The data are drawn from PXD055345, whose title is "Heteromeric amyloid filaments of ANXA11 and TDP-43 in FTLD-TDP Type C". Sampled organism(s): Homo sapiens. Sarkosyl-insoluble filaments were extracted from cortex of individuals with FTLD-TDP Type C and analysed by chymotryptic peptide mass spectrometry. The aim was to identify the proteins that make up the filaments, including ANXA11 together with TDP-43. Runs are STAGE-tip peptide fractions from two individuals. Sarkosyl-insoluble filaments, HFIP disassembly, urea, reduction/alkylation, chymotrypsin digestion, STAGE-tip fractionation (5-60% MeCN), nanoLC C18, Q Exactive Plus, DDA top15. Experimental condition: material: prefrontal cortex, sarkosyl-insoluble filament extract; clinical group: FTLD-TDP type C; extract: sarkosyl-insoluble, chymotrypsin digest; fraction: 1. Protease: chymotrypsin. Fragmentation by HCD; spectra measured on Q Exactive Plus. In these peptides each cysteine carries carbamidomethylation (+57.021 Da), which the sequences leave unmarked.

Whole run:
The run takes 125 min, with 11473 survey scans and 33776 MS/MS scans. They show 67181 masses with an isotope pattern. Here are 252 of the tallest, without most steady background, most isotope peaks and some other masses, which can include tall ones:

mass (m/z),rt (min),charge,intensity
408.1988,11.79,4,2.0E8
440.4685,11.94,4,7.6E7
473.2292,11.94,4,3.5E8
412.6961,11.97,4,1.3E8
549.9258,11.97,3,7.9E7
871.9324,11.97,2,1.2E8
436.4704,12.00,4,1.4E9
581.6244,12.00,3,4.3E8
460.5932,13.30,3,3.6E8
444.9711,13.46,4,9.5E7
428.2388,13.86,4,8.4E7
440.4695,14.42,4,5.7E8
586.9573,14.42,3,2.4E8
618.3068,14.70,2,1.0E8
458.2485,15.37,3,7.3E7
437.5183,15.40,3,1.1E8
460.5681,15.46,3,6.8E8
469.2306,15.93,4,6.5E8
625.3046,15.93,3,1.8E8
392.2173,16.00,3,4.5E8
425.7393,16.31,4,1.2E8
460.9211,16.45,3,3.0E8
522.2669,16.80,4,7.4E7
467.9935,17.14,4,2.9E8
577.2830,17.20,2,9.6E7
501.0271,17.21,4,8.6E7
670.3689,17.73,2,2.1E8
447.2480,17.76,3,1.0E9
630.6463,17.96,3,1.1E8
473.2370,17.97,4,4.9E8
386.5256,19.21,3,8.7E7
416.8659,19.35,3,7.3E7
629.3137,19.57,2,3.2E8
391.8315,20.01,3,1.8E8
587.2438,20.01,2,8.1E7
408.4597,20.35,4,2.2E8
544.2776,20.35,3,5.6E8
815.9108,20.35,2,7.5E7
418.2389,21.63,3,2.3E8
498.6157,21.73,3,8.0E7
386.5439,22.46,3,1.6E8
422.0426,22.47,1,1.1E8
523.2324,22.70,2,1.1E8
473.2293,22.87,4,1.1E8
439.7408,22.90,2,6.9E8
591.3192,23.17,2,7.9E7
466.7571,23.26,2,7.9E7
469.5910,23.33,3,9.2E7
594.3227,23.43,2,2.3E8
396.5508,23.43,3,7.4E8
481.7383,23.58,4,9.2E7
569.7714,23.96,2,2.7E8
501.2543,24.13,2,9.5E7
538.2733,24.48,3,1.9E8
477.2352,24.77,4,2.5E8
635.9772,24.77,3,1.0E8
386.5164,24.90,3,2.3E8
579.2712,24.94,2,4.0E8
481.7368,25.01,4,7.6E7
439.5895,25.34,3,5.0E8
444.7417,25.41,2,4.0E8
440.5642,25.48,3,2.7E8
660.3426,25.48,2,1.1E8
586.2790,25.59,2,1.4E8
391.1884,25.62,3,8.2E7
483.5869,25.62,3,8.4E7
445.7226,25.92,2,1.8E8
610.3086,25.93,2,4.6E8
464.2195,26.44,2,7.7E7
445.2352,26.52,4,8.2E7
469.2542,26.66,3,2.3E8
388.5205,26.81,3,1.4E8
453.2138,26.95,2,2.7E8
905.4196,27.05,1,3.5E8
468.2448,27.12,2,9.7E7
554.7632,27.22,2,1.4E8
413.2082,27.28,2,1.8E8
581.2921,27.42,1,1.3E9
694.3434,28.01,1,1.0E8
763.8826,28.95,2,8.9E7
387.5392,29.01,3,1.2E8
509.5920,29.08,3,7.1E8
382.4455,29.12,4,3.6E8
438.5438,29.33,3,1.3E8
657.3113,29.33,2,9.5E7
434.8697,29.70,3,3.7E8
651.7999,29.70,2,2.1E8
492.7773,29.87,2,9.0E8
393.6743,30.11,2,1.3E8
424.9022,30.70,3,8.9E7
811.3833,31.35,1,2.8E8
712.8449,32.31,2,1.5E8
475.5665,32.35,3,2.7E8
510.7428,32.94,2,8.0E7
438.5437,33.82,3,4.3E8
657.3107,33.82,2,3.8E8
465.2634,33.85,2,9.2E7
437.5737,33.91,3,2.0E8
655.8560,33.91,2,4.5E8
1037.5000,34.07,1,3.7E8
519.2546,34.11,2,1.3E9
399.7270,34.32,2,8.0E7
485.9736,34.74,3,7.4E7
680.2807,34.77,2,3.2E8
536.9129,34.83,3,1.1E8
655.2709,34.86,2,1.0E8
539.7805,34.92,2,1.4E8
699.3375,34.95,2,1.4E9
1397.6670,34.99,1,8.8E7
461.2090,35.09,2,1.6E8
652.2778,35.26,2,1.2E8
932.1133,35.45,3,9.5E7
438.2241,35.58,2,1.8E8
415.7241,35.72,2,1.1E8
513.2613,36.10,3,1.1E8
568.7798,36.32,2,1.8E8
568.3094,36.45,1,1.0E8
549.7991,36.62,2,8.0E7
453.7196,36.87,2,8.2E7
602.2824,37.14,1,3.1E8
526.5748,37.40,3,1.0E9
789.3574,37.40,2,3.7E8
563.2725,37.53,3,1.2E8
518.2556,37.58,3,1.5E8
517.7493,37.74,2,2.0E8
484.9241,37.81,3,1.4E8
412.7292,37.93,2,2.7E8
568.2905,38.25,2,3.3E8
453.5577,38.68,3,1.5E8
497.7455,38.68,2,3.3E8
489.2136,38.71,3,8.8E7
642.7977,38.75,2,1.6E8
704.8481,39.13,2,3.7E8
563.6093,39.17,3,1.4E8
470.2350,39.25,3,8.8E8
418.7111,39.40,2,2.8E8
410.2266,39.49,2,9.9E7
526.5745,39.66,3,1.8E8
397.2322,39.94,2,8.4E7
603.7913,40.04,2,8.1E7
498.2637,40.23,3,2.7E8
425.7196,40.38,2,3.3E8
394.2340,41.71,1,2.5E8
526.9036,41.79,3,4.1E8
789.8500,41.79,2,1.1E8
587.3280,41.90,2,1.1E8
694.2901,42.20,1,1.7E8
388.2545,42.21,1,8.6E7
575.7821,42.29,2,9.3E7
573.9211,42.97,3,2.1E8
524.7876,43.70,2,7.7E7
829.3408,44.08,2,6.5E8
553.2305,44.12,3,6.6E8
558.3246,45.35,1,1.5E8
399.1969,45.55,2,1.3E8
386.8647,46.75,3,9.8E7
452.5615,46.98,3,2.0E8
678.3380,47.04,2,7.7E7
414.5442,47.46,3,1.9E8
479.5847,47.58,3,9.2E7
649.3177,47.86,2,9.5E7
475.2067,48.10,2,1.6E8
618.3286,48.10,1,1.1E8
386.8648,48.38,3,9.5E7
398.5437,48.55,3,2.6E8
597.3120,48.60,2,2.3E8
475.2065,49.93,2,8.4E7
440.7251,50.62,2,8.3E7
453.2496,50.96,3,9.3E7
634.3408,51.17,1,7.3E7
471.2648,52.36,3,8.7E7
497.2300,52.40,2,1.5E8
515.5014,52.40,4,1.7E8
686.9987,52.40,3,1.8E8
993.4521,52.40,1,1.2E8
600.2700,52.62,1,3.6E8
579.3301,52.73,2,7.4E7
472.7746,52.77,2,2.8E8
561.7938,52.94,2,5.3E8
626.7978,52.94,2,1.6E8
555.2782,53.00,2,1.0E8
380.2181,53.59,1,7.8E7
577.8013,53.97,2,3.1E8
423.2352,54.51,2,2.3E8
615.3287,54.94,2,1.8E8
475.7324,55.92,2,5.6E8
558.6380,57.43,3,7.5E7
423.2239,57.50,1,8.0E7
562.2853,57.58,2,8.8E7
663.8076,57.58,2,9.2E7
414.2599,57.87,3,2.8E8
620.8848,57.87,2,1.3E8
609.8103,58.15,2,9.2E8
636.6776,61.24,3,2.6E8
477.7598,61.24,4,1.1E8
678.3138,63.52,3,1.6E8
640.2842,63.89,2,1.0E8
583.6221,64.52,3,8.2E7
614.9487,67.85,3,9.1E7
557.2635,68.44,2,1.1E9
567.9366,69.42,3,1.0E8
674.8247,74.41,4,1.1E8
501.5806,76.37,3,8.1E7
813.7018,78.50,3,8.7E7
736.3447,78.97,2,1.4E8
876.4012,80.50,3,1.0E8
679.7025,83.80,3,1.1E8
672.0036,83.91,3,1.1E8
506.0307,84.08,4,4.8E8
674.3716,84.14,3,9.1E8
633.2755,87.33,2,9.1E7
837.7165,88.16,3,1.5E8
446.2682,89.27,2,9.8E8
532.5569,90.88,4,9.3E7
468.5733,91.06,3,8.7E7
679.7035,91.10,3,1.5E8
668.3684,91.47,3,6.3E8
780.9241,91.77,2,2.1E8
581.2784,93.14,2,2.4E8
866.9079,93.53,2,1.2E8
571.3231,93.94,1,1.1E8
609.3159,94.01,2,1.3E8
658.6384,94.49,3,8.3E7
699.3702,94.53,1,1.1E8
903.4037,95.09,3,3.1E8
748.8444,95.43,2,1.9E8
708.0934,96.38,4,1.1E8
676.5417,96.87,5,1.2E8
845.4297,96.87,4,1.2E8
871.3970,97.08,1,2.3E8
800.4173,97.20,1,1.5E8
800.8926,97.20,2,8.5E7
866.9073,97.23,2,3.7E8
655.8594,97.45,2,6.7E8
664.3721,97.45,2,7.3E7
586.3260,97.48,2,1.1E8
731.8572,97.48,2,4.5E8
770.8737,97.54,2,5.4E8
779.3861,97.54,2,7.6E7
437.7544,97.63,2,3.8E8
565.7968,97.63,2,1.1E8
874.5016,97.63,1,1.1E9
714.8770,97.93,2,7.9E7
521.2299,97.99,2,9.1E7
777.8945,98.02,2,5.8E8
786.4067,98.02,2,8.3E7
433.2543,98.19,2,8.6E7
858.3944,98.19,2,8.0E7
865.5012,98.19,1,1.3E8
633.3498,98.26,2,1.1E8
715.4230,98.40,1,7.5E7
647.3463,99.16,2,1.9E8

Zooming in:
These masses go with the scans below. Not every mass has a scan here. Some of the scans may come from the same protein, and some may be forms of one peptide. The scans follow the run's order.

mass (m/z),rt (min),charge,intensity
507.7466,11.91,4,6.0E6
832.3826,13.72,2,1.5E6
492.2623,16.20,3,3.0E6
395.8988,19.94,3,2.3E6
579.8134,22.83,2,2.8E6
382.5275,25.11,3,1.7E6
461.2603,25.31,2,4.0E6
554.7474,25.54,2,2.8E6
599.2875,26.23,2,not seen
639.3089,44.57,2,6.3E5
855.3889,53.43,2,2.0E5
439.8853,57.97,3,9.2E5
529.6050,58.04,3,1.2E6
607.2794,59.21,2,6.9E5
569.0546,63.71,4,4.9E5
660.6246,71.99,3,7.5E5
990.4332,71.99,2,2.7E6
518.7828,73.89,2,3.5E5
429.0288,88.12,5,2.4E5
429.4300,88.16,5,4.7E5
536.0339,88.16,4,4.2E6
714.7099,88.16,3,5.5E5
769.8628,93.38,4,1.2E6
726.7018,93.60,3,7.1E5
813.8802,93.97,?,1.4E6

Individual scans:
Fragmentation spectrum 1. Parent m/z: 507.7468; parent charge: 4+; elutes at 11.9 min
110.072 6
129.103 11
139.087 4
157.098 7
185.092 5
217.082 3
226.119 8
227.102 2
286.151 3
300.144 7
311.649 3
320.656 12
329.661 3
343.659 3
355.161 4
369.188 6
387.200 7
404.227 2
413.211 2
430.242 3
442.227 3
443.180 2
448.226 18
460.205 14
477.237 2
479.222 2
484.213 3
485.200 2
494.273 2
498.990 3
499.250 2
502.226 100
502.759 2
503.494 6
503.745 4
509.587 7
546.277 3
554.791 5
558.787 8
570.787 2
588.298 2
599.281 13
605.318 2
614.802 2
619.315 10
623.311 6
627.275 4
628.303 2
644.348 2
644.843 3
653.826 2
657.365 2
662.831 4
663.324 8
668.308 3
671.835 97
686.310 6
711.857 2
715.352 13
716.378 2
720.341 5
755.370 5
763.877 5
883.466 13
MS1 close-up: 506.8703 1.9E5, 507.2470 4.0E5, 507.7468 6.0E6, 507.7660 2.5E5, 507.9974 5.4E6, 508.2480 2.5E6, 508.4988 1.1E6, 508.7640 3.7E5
Rank 1: RETDPSPEERDKKPQES 0.99
From: Band 4.1-like protein 1 (EPB41L1, Q9H4G0)
Ions assigned:
460.205: y4+
588.298: y5+
558.787: y9++
623.311: y10++
671.835: y11++
448.226: y11+++
715.352: y12++
477.237: y12+++
763.877: y13++
509.587: y13+++
286.151: b2+
387.200: b3+
502.226: b4+
599.281: b5+
300.144: b5++
686.310: b6+
343.659: b6++
217.082: y2-H2O+
443.180: y4-NH3+
662.831: y11-H2O++
663.324: y11-NH3++
755.370: y13-NH3++
369.188: b3-H2O+
484.213: b4-H2O+
485.200: b4-NH3+
668.308: b6-H2O+
503.494: precursor-NH3++++
157.098: int PS-CO
185.092: int PS
226.119: int PQ
227.102: int PE
355.161: int PQE
627.275: int PEERD
503.745: precursor-NH3++++ iso1

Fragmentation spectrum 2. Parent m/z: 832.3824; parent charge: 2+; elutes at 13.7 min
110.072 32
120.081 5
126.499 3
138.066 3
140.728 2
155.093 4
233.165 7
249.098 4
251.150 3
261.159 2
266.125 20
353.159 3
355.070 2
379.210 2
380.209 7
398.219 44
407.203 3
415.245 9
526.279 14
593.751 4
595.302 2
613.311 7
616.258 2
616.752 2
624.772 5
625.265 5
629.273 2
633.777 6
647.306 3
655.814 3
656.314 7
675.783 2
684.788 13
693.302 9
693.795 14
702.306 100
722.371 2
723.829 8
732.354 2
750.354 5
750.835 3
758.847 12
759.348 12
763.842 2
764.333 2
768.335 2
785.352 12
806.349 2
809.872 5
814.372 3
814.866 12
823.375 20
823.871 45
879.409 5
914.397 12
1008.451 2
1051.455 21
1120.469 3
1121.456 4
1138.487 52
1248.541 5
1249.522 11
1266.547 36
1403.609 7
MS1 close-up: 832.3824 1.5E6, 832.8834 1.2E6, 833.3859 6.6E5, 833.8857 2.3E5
Rank 1: no reliable match

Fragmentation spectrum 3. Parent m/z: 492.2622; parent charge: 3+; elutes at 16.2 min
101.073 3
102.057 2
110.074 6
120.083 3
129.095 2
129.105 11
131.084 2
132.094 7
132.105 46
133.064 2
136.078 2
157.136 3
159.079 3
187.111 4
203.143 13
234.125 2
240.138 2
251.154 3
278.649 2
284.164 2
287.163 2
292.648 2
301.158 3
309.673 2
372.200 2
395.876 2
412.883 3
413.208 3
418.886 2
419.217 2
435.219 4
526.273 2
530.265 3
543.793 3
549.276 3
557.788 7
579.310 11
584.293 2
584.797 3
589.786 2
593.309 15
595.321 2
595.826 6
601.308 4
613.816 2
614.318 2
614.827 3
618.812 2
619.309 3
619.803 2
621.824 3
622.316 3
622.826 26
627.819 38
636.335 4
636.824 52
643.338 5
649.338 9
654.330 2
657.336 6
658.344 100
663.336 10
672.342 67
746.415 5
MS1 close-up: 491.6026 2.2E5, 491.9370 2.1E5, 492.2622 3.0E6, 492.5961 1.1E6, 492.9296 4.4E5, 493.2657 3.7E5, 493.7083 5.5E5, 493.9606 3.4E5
Rank 1: SGRTQAQTRQASAL 0.99
From: Band 4.1-like protein 1 (EPB41L1, Q9H4G0) (or a close relative)
Ions assigned:
203.143: y2+
746.415: y7+
301.158: b3+
530.265: b5+
601.308: b6+
557.788: b10++
593.309: b11++
636.824: b12++
672.342: b13++
292.648: b6-NH3++
549.276: b10-NH3++
584.293: b11-H2O++
584.797: b11-NH3++
627.819: b12-H2O++
663.336: b13-H2O++

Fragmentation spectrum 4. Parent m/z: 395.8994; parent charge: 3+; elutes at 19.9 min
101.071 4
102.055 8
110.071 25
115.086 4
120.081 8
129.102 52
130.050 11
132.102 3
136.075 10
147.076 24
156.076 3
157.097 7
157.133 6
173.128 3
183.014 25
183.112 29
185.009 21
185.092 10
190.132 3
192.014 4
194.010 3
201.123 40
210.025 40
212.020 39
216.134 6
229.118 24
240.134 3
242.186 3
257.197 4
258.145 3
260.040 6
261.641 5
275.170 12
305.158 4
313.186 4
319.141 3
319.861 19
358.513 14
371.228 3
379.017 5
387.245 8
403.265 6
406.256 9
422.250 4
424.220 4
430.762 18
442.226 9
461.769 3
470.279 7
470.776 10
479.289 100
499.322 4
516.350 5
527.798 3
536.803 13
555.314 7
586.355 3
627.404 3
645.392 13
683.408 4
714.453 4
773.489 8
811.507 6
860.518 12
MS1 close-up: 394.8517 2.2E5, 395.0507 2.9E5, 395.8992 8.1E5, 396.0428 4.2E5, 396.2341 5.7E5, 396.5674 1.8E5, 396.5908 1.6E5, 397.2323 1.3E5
Rank 1: LDPSKEIKKQ 0.99
From: Band 4.1-like protein 1 (EPB41L1, Q9H4G0)
Ions assigned:
147.076: y1+
275.170: y2+
403.265: y3+
516.350: y4+
645.392: y5+
773.489: y6+
387.245: y6++
860.518: y7+
430.762: y7++
479.289: y8++
319.861: y8+++
536.803: y9++
229.118: b2+
130.050: y1-NH3+
258.145: y2-NH3+
499.322: y4-NH3+
422.250: y7-NH3++
470.279: y8-H2O++
470.776: y8-NH3++
527.798: y9-H2O++
201.123: a2+
157.097: int PS-CO
185.092: int PS
216.134: int SK
242.186: int IK
257.197: int KK
313.186: int PSK
371.228: int KEI
442.226: int PSKE
555.314: int PSKEI
683.408: int PSKEIK
101.071: imm(Q)
102.055: imm(E)

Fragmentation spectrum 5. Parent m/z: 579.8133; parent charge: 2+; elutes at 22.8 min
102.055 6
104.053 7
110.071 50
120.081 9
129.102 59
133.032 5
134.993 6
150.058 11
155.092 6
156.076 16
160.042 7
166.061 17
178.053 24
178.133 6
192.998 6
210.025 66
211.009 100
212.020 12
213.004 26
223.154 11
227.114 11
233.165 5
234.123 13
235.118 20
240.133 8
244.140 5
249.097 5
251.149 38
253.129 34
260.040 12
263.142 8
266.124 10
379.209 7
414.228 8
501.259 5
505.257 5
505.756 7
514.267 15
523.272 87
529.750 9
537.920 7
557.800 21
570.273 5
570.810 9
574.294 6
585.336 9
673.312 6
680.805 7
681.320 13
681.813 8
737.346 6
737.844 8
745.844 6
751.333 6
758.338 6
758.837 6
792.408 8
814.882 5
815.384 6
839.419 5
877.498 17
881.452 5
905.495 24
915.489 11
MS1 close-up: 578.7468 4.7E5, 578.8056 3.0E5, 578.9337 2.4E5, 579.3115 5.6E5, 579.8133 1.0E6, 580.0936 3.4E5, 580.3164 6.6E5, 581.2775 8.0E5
Rank 1: SRTQTPRAEL 0.70
From: Prostaglandin-H2 D-isomerase (PTGDS, P41222), if the peptide is right
Ions assigned:
585.336: y5+
915.489: y8+
244.140: b2+
574.294: b5+
414.228: b7++
514.267: b9++
227.114: b2-NH3+
881.452: b8-NH3+
505.257: b9-H2O++
505.756: b9-NH3++
570.810: precursor-H2O++
102.055: imm(E)

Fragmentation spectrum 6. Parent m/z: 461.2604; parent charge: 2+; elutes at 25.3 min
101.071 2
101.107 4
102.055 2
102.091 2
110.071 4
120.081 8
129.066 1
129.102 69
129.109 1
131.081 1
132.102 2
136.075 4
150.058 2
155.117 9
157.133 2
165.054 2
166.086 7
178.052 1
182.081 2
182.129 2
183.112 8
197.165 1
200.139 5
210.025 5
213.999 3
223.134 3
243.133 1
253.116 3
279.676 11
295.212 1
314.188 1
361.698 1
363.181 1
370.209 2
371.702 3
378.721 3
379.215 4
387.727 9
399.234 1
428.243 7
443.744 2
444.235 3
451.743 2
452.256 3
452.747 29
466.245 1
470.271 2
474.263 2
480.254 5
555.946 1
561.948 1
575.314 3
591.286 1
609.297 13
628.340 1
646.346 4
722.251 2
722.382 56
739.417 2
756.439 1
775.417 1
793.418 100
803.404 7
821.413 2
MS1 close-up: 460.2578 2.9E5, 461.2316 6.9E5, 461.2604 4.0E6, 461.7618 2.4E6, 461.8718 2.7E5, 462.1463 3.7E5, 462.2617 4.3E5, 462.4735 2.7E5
Rank 1: KALERASF 0.95
From: Thiol S-methyltransferase TMT1A (TMT1A, Q9H8H3)
Ions assigned:
166.086: y1+
253.116: y2+
480.254: y4+
609.297: y5+
722.382: y6+
361.698: y6++
793.418: y7+
200.139: b2+
756.439: b7+
378.721: b7++
591.286: y5-H2O+
182.129: b2-H2O+
183.112: b2-NH3+
295.212: b3-H2O+
370.209: b7-NH3++
101.107: a1+
452.256: precursor-H2O++
452.747: precursor-NH3++
243.133: int LE
399.234: int LER
470.271: int ALER
102.055: imm(E)
120.081: imm(F)

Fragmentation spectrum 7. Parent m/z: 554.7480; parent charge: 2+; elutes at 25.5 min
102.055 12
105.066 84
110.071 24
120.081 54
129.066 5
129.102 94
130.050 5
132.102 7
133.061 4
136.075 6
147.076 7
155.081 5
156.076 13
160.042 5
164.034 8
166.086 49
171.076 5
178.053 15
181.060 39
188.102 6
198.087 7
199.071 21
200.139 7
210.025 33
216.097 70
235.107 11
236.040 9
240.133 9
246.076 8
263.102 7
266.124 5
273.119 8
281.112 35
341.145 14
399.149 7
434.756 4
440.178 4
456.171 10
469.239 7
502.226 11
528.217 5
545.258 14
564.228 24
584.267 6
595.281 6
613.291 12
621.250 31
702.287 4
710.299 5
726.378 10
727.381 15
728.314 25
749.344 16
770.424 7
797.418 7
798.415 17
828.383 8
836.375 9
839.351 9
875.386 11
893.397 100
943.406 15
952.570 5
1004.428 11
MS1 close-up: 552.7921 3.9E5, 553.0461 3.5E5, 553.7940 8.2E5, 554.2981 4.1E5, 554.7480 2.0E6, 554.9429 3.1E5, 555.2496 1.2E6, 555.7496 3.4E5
Rank 1: SQGSKGPGEDF 0.99
From: Prostaglandin-H2 D-isomerase (PTGDS, P41222)
Ions assigned:
166.086: y1+
281.112: y2+
564.228: y5+
621.250: y6+
749.344: y7+
836.375: y8+
893.397: y9+
216.097: b2+
273.119: b3+
828.383: b9+
943.406: b10+
263.102: y2-H2O+
875.386: y9-H2O+
1004.428: y10-NH3+
502.226: y10-H2O++
198.087: b2-H2O+
199.071: b2-NH3+
188.102: a2+
155.081: int GP
341.145: int GPGE
399.149: int PGED
102.055: imm(E)
120.081: imm(F)

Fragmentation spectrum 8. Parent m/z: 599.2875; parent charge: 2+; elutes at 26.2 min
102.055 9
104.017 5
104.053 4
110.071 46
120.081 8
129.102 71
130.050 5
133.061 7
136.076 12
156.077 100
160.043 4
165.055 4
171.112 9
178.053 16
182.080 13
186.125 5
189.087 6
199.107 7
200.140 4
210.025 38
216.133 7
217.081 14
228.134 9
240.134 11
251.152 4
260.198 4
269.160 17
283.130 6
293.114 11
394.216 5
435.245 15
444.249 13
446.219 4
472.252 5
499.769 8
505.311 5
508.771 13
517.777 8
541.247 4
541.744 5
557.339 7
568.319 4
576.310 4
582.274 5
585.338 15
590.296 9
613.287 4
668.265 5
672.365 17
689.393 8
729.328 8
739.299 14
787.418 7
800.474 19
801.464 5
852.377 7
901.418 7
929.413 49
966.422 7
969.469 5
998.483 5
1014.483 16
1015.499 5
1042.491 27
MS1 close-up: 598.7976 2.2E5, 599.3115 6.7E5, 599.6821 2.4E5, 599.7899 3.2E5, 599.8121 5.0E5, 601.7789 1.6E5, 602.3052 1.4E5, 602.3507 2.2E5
Rank 1: RGMTPGEAEIH 0.75
From: Band 4.1-like protein 1 (EPB41L1, Q9H4G0), if the peptide is right
Ions assigned:
156.077: y1+
269.160: y2+
446.219: b4+
729.328: b7+
929.413: b9+
1042.491: b10+
251.152: y2-H2O+
966.422: y9-H2O+
582.274: b6-H2O+
901.418: a9+
102.055: imm(E)
104.053: imm(M)
110.071: imm(H)

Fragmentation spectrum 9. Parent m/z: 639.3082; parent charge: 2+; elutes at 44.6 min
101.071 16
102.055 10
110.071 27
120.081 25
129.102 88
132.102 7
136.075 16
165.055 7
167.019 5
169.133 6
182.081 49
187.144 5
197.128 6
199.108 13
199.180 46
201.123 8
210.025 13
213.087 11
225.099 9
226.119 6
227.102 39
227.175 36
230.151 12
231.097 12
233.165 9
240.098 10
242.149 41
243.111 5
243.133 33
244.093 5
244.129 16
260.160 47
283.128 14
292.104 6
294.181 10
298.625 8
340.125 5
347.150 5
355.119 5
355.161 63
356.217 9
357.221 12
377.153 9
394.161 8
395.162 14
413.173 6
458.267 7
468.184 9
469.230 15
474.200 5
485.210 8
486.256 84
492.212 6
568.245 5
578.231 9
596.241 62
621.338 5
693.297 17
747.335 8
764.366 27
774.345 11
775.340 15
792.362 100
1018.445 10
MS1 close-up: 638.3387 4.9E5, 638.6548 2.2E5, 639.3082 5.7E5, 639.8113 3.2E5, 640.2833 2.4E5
Rank 1: HSDQQPVPEQL 0.99
From: Diacylglycerol kinase zeta (DGKZ, Q13574)
Ions assigned:
132.102: y1+
260.160: y2+
486.256: y4+
225.099: b2+
340.125: b3+
468.184: b4+
596.241: b5+
298.625: b5++
693.297: b6+
347.150: b6++
792.362: b7+
242.149: y2-H2O+
243.133: y2-NH3+
469.230: y4-NH3+
578.231: b5-H2O+
774.345: b7-H2O+
775.340: b7-NH3+
568.245: a5+
764.366: a7+
294.181: int PVP
355.161: int PEQ
101.071: imm(Q)
102.055: imm(E)
110.071: imm(H)

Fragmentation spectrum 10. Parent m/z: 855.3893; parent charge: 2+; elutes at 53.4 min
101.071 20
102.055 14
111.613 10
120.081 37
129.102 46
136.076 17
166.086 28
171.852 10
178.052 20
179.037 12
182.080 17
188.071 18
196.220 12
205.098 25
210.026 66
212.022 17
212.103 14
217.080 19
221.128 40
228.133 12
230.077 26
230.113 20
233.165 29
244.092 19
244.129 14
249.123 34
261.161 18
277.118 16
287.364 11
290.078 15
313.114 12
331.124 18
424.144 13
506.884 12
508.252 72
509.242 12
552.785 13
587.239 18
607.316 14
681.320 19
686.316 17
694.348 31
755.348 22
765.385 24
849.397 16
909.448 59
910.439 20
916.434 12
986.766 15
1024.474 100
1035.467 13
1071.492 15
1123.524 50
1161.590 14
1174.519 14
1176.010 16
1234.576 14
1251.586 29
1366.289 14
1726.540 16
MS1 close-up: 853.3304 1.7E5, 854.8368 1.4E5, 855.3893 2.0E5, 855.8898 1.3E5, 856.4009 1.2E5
Rank 1: DNTQQVDGSASVGREF 0.99
From: Band 4.1-like protein 1 (EPB41L1, Q9H4G0)
Ions assigned:
166.086: y1+
508.252: y4+
607.316: y5+
694.348: y6+
765.385: y7+
909.448: y9+
1024.474: y10+
1123.524: y11+
1251.586: y12+
230.077: b2+
331.124: b3+
587.239: b5+
686.316: b6+
277.118: y2-H2O+
1234.576: y12-NH3+
681.320: y13-H2O++
313.114: b3-H2O+
212.103: int TQ-H2O
228.133: int QV
230.113: int TQ
244.129: int SVG
101.071: imm(Q)
102.055: imm(E)
120.081: imm(F)

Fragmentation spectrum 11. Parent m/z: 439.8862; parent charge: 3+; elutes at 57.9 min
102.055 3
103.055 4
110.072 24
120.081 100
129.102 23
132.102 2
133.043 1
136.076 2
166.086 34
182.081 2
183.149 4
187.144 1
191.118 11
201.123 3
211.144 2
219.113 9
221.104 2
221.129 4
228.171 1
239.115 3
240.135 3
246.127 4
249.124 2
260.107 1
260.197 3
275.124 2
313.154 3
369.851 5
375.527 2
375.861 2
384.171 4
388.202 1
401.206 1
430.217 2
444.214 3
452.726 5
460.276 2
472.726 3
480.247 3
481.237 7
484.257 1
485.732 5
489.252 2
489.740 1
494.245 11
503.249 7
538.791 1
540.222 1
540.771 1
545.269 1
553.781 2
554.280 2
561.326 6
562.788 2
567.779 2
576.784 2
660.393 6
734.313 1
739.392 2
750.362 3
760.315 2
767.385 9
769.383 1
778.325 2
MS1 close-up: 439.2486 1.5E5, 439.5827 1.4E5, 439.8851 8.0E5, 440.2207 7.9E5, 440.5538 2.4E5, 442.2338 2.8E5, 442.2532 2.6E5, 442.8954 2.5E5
Rank 1: KVCIEHHTFF 0.99
From: Band 4.1-like protein 1 (EPB41L1, Q9H4G0)
Ions assigned:
166.086: y1+
313.154: y2+
228.171: b2+
388.202: b3+
767.385: b6+
452.726: b7++
503.249: b8++
576.784: b9++
211.144: b2-NH3+
484.257: b4-NH3+
750.362: b6-NH3+
444.214: b7-NH3++
494.245: b8-H2O++
567.779: b9-H2O++
739.392: a6+
221.104: int HT-H2O
221.129: int TF-CO
239.115: int HT
249.124: int TF
260.107: int VC
275.124: int HH
540.222: int CIEH
102.055: imm(E)
110.072: imm(H)
120.081: imm(F)
133.043: imm(C(cam))

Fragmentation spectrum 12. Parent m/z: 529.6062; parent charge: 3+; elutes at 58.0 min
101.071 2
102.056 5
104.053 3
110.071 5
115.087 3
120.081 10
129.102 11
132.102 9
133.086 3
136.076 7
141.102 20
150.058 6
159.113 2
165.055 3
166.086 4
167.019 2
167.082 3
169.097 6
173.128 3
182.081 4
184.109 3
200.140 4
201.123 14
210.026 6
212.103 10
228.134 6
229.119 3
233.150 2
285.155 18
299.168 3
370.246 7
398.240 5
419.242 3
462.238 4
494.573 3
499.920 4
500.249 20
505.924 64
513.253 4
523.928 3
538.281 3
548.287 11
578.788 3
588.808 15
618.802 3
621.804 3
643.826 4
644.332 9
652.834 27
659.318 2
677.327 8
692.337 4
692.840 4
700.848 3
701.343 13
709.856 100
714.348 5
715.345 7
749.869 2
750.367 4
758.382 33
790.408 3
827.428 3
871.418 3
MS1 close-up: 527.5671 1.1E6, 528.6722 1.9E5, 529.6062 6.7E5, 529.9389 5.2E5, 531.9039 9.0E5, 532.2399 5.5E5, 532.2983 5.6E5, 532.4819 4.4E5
Rank 1: APNQTRELEERIM 0.90
From: Band 4.1-like protein 1 (EPB41L1, Q9H4G0)
Ions assigned:
150.058: y1+
419.242: y3+
548.287: y4+
677.327: y5+
790.408: y6+
538.281: y8++
588.808: y9++
652.834: y10++
709.856: y11++
758.382: y12++
505.924: y12+++
169.097: b2+
659.318: y5-H2O+
643.826: y10-H2O++
700.848: y11-H2O++
701.343: y11-NH3++
749.869: y12-NH3++
141.102: a2+
523.928: precursor-NH3+++
184.109: int PN-CO
212.103: int PN
101.071: imm(Q)
102.056: imm(E)
104.053: imm(M)
750.367: y12-NH3++ iso1

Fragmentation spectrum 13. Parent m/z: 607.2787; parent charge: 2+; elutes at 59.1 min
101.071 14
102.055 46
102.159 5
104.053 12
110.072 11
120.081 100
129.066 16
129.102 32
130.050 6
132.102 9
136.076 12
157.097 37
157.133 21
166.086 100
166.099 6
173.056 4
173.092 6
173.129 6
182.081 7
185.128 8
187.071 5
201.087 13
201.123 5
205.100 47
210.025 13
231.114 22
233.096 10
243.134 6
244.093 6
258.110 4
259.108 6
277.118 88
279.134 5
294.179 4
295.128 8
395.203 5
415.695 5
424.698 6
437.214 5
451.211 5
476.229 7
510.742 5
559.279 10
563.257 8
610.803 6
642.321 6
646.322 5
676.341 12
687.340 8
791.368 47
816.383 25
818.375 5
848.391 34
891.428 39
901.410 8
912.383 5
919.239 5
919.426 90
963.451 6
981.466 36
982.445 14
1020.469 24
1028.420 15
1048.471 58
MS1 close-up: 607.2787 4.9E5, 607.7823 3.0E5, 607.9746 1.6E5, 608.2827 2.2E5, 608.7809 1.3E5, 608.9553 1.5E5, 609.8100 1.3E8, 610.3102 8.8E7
Rank 1: TMSRSLDGAEF 0.99
From: Band 4.1-like protein 1 (EPB41L1, Q9H4G0)
Ions assigned:
166.086: y1+
295.128: y2+
981.466: y9+
233.096: b2+
476.229: b4+
563.257: b5+
676.341: b6+
791.368: b7+
848.391: b8+
424.698: b8++
919.426: b9+
1048.471: b10+
277.118: y2-H2O+
963.451: y9-H2O+
415.695: b8-H2O++
901.410: b9-H2O+
451.211: b9-H2O++
205.100: a2+
891.428: a9+
1020.469: a10+
101.071: int GA-CO
129.066: int GA
173.056: int DG
173.092: int AE-CO
173.129: int SL-CO
201.087: int AE
201.123: int SL
244.093: int DGA
258.110: int GAE
102.055: imm(E)
104.053: imm(M)
120.081: imm(F)

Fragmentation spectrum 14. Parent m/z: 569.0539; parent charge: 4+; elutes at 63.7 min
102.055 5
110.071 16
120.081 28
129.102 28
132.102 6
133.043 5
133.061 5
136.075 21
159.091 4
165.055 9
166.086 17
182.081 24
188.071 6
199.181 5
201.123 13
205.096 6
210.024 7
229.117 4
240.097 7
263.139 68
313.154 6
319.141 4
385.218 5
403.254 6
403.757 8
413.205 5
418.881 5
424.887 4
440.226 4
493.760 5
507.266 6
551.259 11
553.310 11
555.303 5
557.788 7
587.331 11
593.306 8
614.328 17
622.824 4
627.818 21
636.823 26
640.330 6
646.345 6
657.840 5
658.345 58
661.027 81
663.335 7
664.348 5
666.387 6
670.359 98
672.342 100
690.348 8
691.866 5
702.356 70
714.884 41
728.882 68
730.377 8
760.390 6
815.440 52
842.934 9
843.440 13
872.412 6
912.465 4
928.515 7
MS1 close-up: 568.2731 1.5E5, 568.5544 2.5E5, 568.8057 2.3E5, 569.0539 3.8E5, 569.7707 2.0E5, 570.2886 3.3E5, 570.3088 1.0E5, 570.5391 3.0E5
Rank 1: SGRTQAQTRQASALIDRPAPF selected as M+2 0.99
From: Band 4.1-like protein 1 (EPB41L1, Q9H4G0)
Ions assigned:
166.086: y1+
263.139: y2+
587.331: y5+
702.356: y6+
815.440: y7+
928.515: y8+
493.760: b9++
557.788: b10++
593.306: b11++
636.823: b12++
424.887: b12+++
672.342: b13++
728.882: b14++
842.934: b16++
614.328: b17+++
670.359: b19+++
627.818: b12-H2O++
663.335: b13-H2O++
201.123: int ID-CO
229.117: int ID
385.218: int IDR
440.226: int DRPA
120.081: imm(F)
843.440: b16++ iso1

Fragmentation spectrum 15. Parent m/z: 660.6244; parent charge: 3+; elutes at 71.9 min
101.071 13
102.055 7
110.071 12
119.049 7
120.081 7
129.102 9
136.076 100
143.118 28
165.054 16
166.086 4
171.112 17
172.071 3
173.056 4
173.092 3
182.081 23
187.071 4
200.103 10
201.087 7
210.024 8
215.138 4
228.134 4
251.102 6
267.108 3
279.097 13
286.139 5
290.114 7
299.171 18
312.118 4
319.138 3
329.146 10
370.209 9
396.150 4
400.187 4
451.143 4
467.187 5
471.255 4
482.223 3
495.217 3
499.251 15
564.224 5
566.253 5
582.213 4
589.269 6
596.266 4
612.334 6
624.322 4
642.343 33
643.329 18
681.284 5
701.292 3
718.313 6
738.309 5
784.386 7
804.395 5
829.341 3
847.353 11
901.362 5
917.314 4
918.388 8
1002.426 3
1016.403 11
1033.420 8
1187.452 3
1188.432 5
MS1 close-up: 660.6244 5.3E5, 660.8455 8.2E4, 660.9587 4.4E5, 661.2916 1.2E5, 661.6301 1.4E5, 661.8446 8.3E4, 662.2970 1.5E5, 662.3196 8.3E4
Rank 1: AVQAELGDYDAEEHVGNY 0.99
From: Band 4.1-like protein 1 (EPB41L1, Q9H4G0)
Ions assigned:
182.081: y1+
589.269: y5+
718.313: y6+
847.353: y7+
918.388: y8+
1033.420: y9+
171.112: b2+
299.171: b3+
370.209: b4+
499.251: b5+
612.334: b6+
784.386: b8+
279.097: y2-NH3+
701.292: y6-NH3+
829.341: y7-H2O+
901.362: y8-NH3+
1016.403: y9-NH3+
482.223: b5-NH3+
143.118: a2+
471.255: a5+
172.071: int GN
173.056: int GD
173.092: int AE-CO
187.071: int DA
200.103: int QA
201.087: int AE
228.134: int VQ
267.108: int EH
286.139: int LGD
329.146: int QAE
396.150: int EEH
451.143: int GDYD
467.187: int AEEH
495.217: int EEHV
101.071: imm(Q)
102.055: imm(E)
110.071: imm(H)
136.076: imm(Y)

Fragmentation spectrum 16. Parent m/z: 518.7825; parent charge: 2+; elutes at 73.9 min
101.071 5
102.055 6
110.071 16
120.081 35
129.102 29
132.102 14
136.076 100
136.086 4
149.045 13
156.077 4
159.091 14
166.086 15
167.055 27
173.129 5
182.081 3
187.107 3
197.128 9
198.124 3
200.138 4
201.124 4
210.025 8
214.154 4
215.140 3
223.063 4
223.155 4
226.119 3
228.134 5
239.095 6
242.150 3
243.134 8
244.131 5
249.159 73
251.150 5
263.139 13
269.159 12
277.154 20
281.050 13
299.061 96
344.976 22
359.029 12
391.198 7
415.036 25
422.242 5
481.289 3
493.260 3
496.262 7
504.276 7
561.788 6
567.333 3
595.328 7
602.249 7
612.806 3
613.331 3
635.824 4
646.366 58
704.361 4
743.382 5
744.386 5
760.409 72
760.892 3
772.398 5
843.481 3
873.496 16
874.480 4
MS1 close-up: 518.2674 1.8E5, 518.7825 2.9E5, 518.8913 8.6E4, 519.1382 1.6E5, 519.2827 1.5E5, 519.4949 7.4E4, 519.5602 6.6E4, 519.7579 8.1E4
Rank 1: YLNPRQVF 0.99
From: Diacylglycerol kinase zeta (DGKZ, Q13574) (or a close relative)
Ions assigned:
166.086: y1+
646.366: y5+
760.409: y6+
873.496: y7+
277.154: b2+
391.198: b3+
743.382: y6-NH3+
249.159: a2+
200.138: int LN-CO
228.134: int LN
481.289: int LNPR
496.262: int NPRQ
101.071: imm(Q)
120.081: imm(F)
136.076: imm(Y)

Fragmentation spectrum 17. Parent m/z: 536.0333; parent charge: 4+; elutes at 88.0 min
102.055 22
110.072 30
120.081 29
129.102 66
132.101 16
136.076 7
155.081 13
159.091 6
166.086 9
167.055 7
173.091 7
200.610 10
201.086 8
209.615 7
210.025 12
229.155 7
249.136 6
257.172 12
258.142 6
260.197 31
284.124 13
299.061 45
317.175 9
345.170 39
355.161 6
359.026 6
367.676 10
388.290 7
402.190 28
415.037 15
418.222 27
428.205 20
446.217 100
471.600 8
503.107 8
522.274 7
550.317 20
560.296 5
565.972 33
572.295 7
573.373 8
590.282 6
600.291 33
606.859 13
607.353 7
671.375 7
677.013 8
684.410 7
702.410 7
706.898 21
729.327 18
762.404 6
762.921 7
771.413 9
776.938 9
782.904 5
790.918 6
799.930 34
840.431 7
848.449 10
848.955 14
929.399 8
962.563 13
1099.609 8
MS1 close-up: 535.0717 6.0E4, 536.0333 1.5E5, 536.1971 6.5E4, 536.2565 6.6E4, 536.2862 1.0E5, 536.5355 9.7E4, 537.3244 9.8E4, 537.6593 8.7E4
Rank 1: RGMTPGEAEIHFLENAKKL 0.99
From: Band 4.1-like protein 1 (EPB41L1, Q9H4G0)
Ions assigned:
132.101: y1+
260.197: y2+
388.290: y3+
573.373: y5+
702.410: y6+
962.563: y8+
1099.609: y9+
550.317: y9++
606.859: y10++
671.375: y11++
706.898: y12++
471.600: y12+++
771.413: y13++
799.930: y14++
848.449: y15++
565.972: y15+++
345.170: b3+
173.091: b3++
446.217: b4+
600.291: b6+
729.327: b7+
929.399: b9+
590.282: b11++
684.410: y6-H2O+
762.404: y13-H2O++
790.918: y14-H2O++
428.205: b4-H2O+
317.175: a3+
418.222: a4+
572.295: a6+
155.081: int PG
201.086: int EA
284.124: int PGE
355.161: int PGEA
102.055: imm(E)
110.072: imm(H)
120.081: imm(F)
848.955: y15++ iso1

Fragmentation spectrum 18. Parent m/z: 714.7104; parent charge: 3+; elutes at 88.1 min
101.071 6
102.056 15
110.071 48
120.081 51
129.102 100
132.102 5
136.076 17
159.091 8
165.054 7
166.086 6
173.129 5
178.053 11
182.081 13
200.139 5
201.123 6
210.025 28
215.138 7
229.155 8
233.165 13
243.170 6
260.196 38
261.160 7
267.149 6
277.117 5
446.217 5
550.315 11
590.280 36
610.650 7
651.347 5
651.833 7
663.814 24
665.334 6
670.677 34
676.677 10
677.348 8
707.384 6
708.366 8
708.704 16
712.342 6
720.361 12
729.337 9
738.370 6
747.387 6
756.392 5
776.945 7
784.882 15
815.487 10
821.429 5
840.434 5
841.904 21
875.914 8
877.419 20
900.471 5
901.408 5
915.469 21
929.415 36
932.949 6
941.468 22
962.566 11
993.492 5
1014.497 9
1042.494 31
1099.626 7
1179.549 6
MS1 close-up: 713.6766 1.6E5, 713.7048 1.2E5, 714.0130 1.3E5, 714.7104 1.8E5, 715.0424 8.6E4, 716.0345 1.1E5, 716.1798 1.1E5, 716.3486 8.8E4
Rank 1: RGMTPGEAEIHFLENAKKL selected as M+1 0.99
From: Band 4.1-like protein 1 (EPB41L1, Q9H4G0)
Ions assigned:
132.102: y1+
260.196: y2+
815.487: y7+
962.566: y8+
1099.626: y9+
550.315: y9++
446.217: b4+
729.337: b7+
929.415: b9+
1042.494: b10+
1179.549: b11+
590.280: b11++
663.814: b12++
720.361: b13++
784.882: b14++
841.904: b15++
877.419: b16++
941.468: b17++
243.170: y2-NH3+
932.949: b17-NH3++
1014.497: a10+
708.366: precursor-H2O+++
708.704: precursor-NH3+++
200.139: int AK
233.165: int FL-CO
261.160: int FL
102.056: imm(E)
110.071: imm(H)
120.081: imm(F)

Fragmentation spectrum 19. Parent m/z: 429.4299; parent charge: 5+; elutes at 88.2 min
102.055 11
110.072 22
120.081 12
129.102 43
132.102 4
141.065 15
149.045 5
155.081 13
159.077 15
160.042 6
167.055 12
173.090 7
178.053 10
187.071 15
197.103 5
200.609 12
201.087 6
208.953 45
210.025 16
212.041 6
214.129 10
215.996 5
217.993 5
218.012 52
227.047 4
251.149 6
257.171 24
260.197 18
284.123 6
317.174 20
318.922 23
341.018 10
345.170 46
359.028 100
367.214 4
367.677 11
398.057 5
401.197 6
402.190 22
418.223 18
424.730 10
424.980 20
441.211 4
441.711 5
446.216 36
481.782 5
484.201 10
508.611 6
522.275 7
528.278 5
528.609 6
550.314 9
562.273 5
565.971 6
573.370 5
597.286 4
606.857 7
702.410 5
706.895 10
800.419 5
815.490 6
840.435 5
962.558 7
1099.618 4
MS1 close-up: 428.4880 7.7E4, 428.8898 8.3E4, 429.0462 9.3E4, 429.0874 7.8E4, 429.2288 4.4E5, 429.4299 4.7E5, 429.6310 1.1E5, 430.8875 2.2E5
Rank 1: RGMTPGEAEIHFLENAKKL selected as M+2 0.99
From: Band 4.1-like protein 1 (EPB41L1, Q9H4G0)
Ions assigned:
132.102: y1+
260.197: y2+
573.370: y5+
702.410: y6+
815.490: y7+
962.558: y8+
481.782: y8++
1099.618: y9+
550.314: y9++
367.214: y9+++
606.857: y10++
706.895: y12++
565.971: y15+++
214.129: b2+
345.170: b3+
173.090: b3++
446.216: b4+
197.103: b2-NH3+
317.174: a3+
418.223: a4+
284.123: int PGE
484.201: int PGEAE
597.286: int PGEAEI
102.055: imm(E)
110.072: imm(H)
120.081: imm(F)

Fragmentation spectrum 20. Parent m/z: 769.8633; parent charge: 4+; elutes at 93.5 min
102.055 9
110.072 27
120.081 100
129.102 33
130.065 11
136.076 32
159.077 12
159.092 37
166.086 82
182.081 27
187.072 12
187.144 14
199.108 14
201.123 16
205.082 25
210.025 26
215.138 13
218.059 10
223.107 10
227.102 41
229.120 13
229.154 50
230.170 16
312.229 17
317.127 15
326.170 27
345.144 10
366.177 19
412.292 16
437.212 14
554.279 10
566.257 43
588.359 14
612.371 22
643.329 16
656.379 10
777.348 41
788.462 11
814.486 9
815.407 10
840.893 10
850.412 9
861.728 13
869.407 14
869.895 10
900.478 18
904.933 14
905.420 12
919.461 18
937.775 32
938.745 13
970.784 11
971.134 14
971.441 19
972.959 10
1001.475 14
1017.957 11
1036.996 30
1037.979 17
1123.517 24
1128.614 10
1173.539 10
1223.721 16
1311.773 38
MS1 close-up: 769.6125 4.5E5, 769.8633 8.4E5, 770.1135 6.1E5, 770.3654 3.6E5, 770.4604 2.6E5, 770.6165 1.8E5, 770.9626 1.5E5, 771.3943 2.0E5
Rank 1: DLHAEPNPEAGPEDRDEGATDRLPLDVF selected as M+1 0.90
From: Diacylglycerol kinase zeta (DGKZ, Q13574)
Ions assigned:
166.086: y1+
972.959: y17++
1001.475: y18++
1036.996: y19++
229.120: b2+
366.177: b3+
437.212: b4+
566.257: b5+
777.348: b7+
861.728: b24+++
937.775: b26+++
970.784: b27+++
1128.614: y10-H2O+
201.123: a2+
326.170: int PLD
102.055: imm(E)
110.072: imm(H)
120.081: imm(F)

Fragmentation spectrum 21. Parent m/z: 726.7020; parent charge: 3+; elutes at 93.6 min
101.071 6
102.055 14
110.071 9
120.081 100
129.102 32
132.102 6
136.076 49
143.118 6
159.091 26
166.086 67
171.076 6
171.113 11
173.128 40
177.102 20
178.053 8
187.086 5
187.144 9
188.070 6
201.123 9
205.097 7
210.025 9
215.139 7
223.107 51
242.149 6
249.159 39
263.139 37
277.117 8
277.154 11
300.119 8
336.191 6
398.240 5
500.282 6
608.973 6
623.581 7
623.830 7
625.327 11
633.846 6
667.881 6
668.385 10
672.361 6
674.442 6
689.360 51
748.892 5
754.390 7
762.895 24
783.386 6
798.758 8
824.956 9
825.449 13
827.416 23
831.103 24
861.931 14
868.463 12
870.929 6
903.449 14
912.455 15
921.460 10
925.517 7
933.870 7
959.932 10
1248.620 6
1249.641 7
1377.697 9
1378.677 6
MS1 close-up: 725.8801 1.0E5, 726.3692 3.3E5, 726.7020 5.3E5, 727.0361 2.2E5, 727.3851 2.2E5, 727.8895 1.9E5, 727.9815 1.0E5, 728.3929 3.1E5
Rank 1: YIKIRPGEYEQFESTIGF selected as M+1 0.99
From: Band 4.1-like protein 1 (EPB41L1, Q9H4G0)
Ions assigned:
166.086: y1+
223.107: y2+
336.191: y3+
277.154: b2+
1249.641: b10+
625.327: b10++
689.360: b11++
762.895: b12++
827.416: b13++
870.929: b14++
921.460: b15++
205.097: y2-H2O+
861.931: b14-H2O++
912.455: b15-H2O++
249.159: a2+
143.118: int IG-CO
171.113: int IG
187.144: int TI-CO
215.139: int TI
277.117: int FE
101.071: imm(Q)
102.055: imm(E)
120.081: imm(F)
136.076: imm(Y)

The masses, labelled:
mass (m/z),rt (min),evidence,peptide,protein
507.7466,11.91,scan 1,RETDPSPEERDKKPQES,EPB41L1
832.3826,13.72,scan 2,no label,-
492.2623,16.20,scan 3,SGRTQAQTRQASAL,EPB41L1 (or a close relative)
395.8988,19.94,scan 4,LDPSKEIKKQ,EPB41L1
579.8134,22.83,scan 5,SRTQTPRAEL (uncertain),"PTGDS, if the peptide is right"
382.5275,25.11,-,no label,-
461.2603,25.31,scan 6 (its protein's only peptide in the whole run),KALERASF,TMT1A (rests on one peptide)
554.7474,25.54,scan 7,SQGSKGPGEDF,PTGDS
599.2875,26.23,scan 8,RGMTPGEAEIH (uncertain),"EPB41L1, if the peptide is right"
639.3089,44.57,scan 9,HSDQQPVPEQL,DGKZ
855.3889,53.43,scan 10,DNTQQVDGSASVGREF,EPB41L1
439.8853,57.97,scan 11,KVCIEHHTFF,EPB41L1
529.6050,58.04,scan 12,APNQTRELEERIM,EPB41L1
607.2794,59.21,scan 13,TMSRSLDGAEF,EPB41L1
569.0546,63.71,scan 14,SGRTQAQTRQASALIDRPAPF selected as M+2,EPB41L1
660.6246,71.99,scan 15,AVQAELGDYDAEEHVGNY,EPB41L1
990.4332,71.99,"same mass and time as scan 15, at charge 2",AVQAELGDYDAEEHVGNY,EPB41L1
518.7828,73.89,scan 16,YLNPRQVF,DGKZ (or a close relative)
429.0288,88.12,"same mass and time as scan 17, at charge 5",RGMTPGEAEIHFLENAKKL,EPB41L1
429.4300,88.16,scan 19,RGMTPGEAEIHFLENAKKL selected as M+2,EPB41L1
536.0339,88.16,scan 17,RGMTPGEAEIHFLENAKKL,EPB41L1
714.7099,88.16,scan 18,RGMTPGEAEIHFLENAKKL selected as M+1,EPB41L1
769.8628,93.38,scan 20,DLHAEPNPEAGPEDRDEGATDRLPLDVF selected as M+1,DGKZ
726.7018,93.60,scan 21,YIKIRPGEYEQFESTIGF selected as M+1,EPB41L1
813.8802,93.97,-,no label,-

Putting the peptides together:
- Scans 1, 3, 4, 10, 11, 12, 13, 14, 15, 17, 18, 19 and 21: 11 peptides of Band 4.1-like protein 1 (EPB41L1, Q9H4G0). These scans cover residues 152-161, 219-236, 243-255, 262-280, 335-352, 365-374, 396-416, 426-436, 725-740 and 865-881 of its 881 residues. 1 of the peptides could also come from a close relative. Scan 8 may belong here too.
- Scans 9, 16 and 20: 3 peptides of Diacylglycerol kinase zeta (DGKZ, Q13574). These scans cover residues 319-326, 420-447 and 634-644 of its 928 residues. 1 of the peptides could also come from a close relative.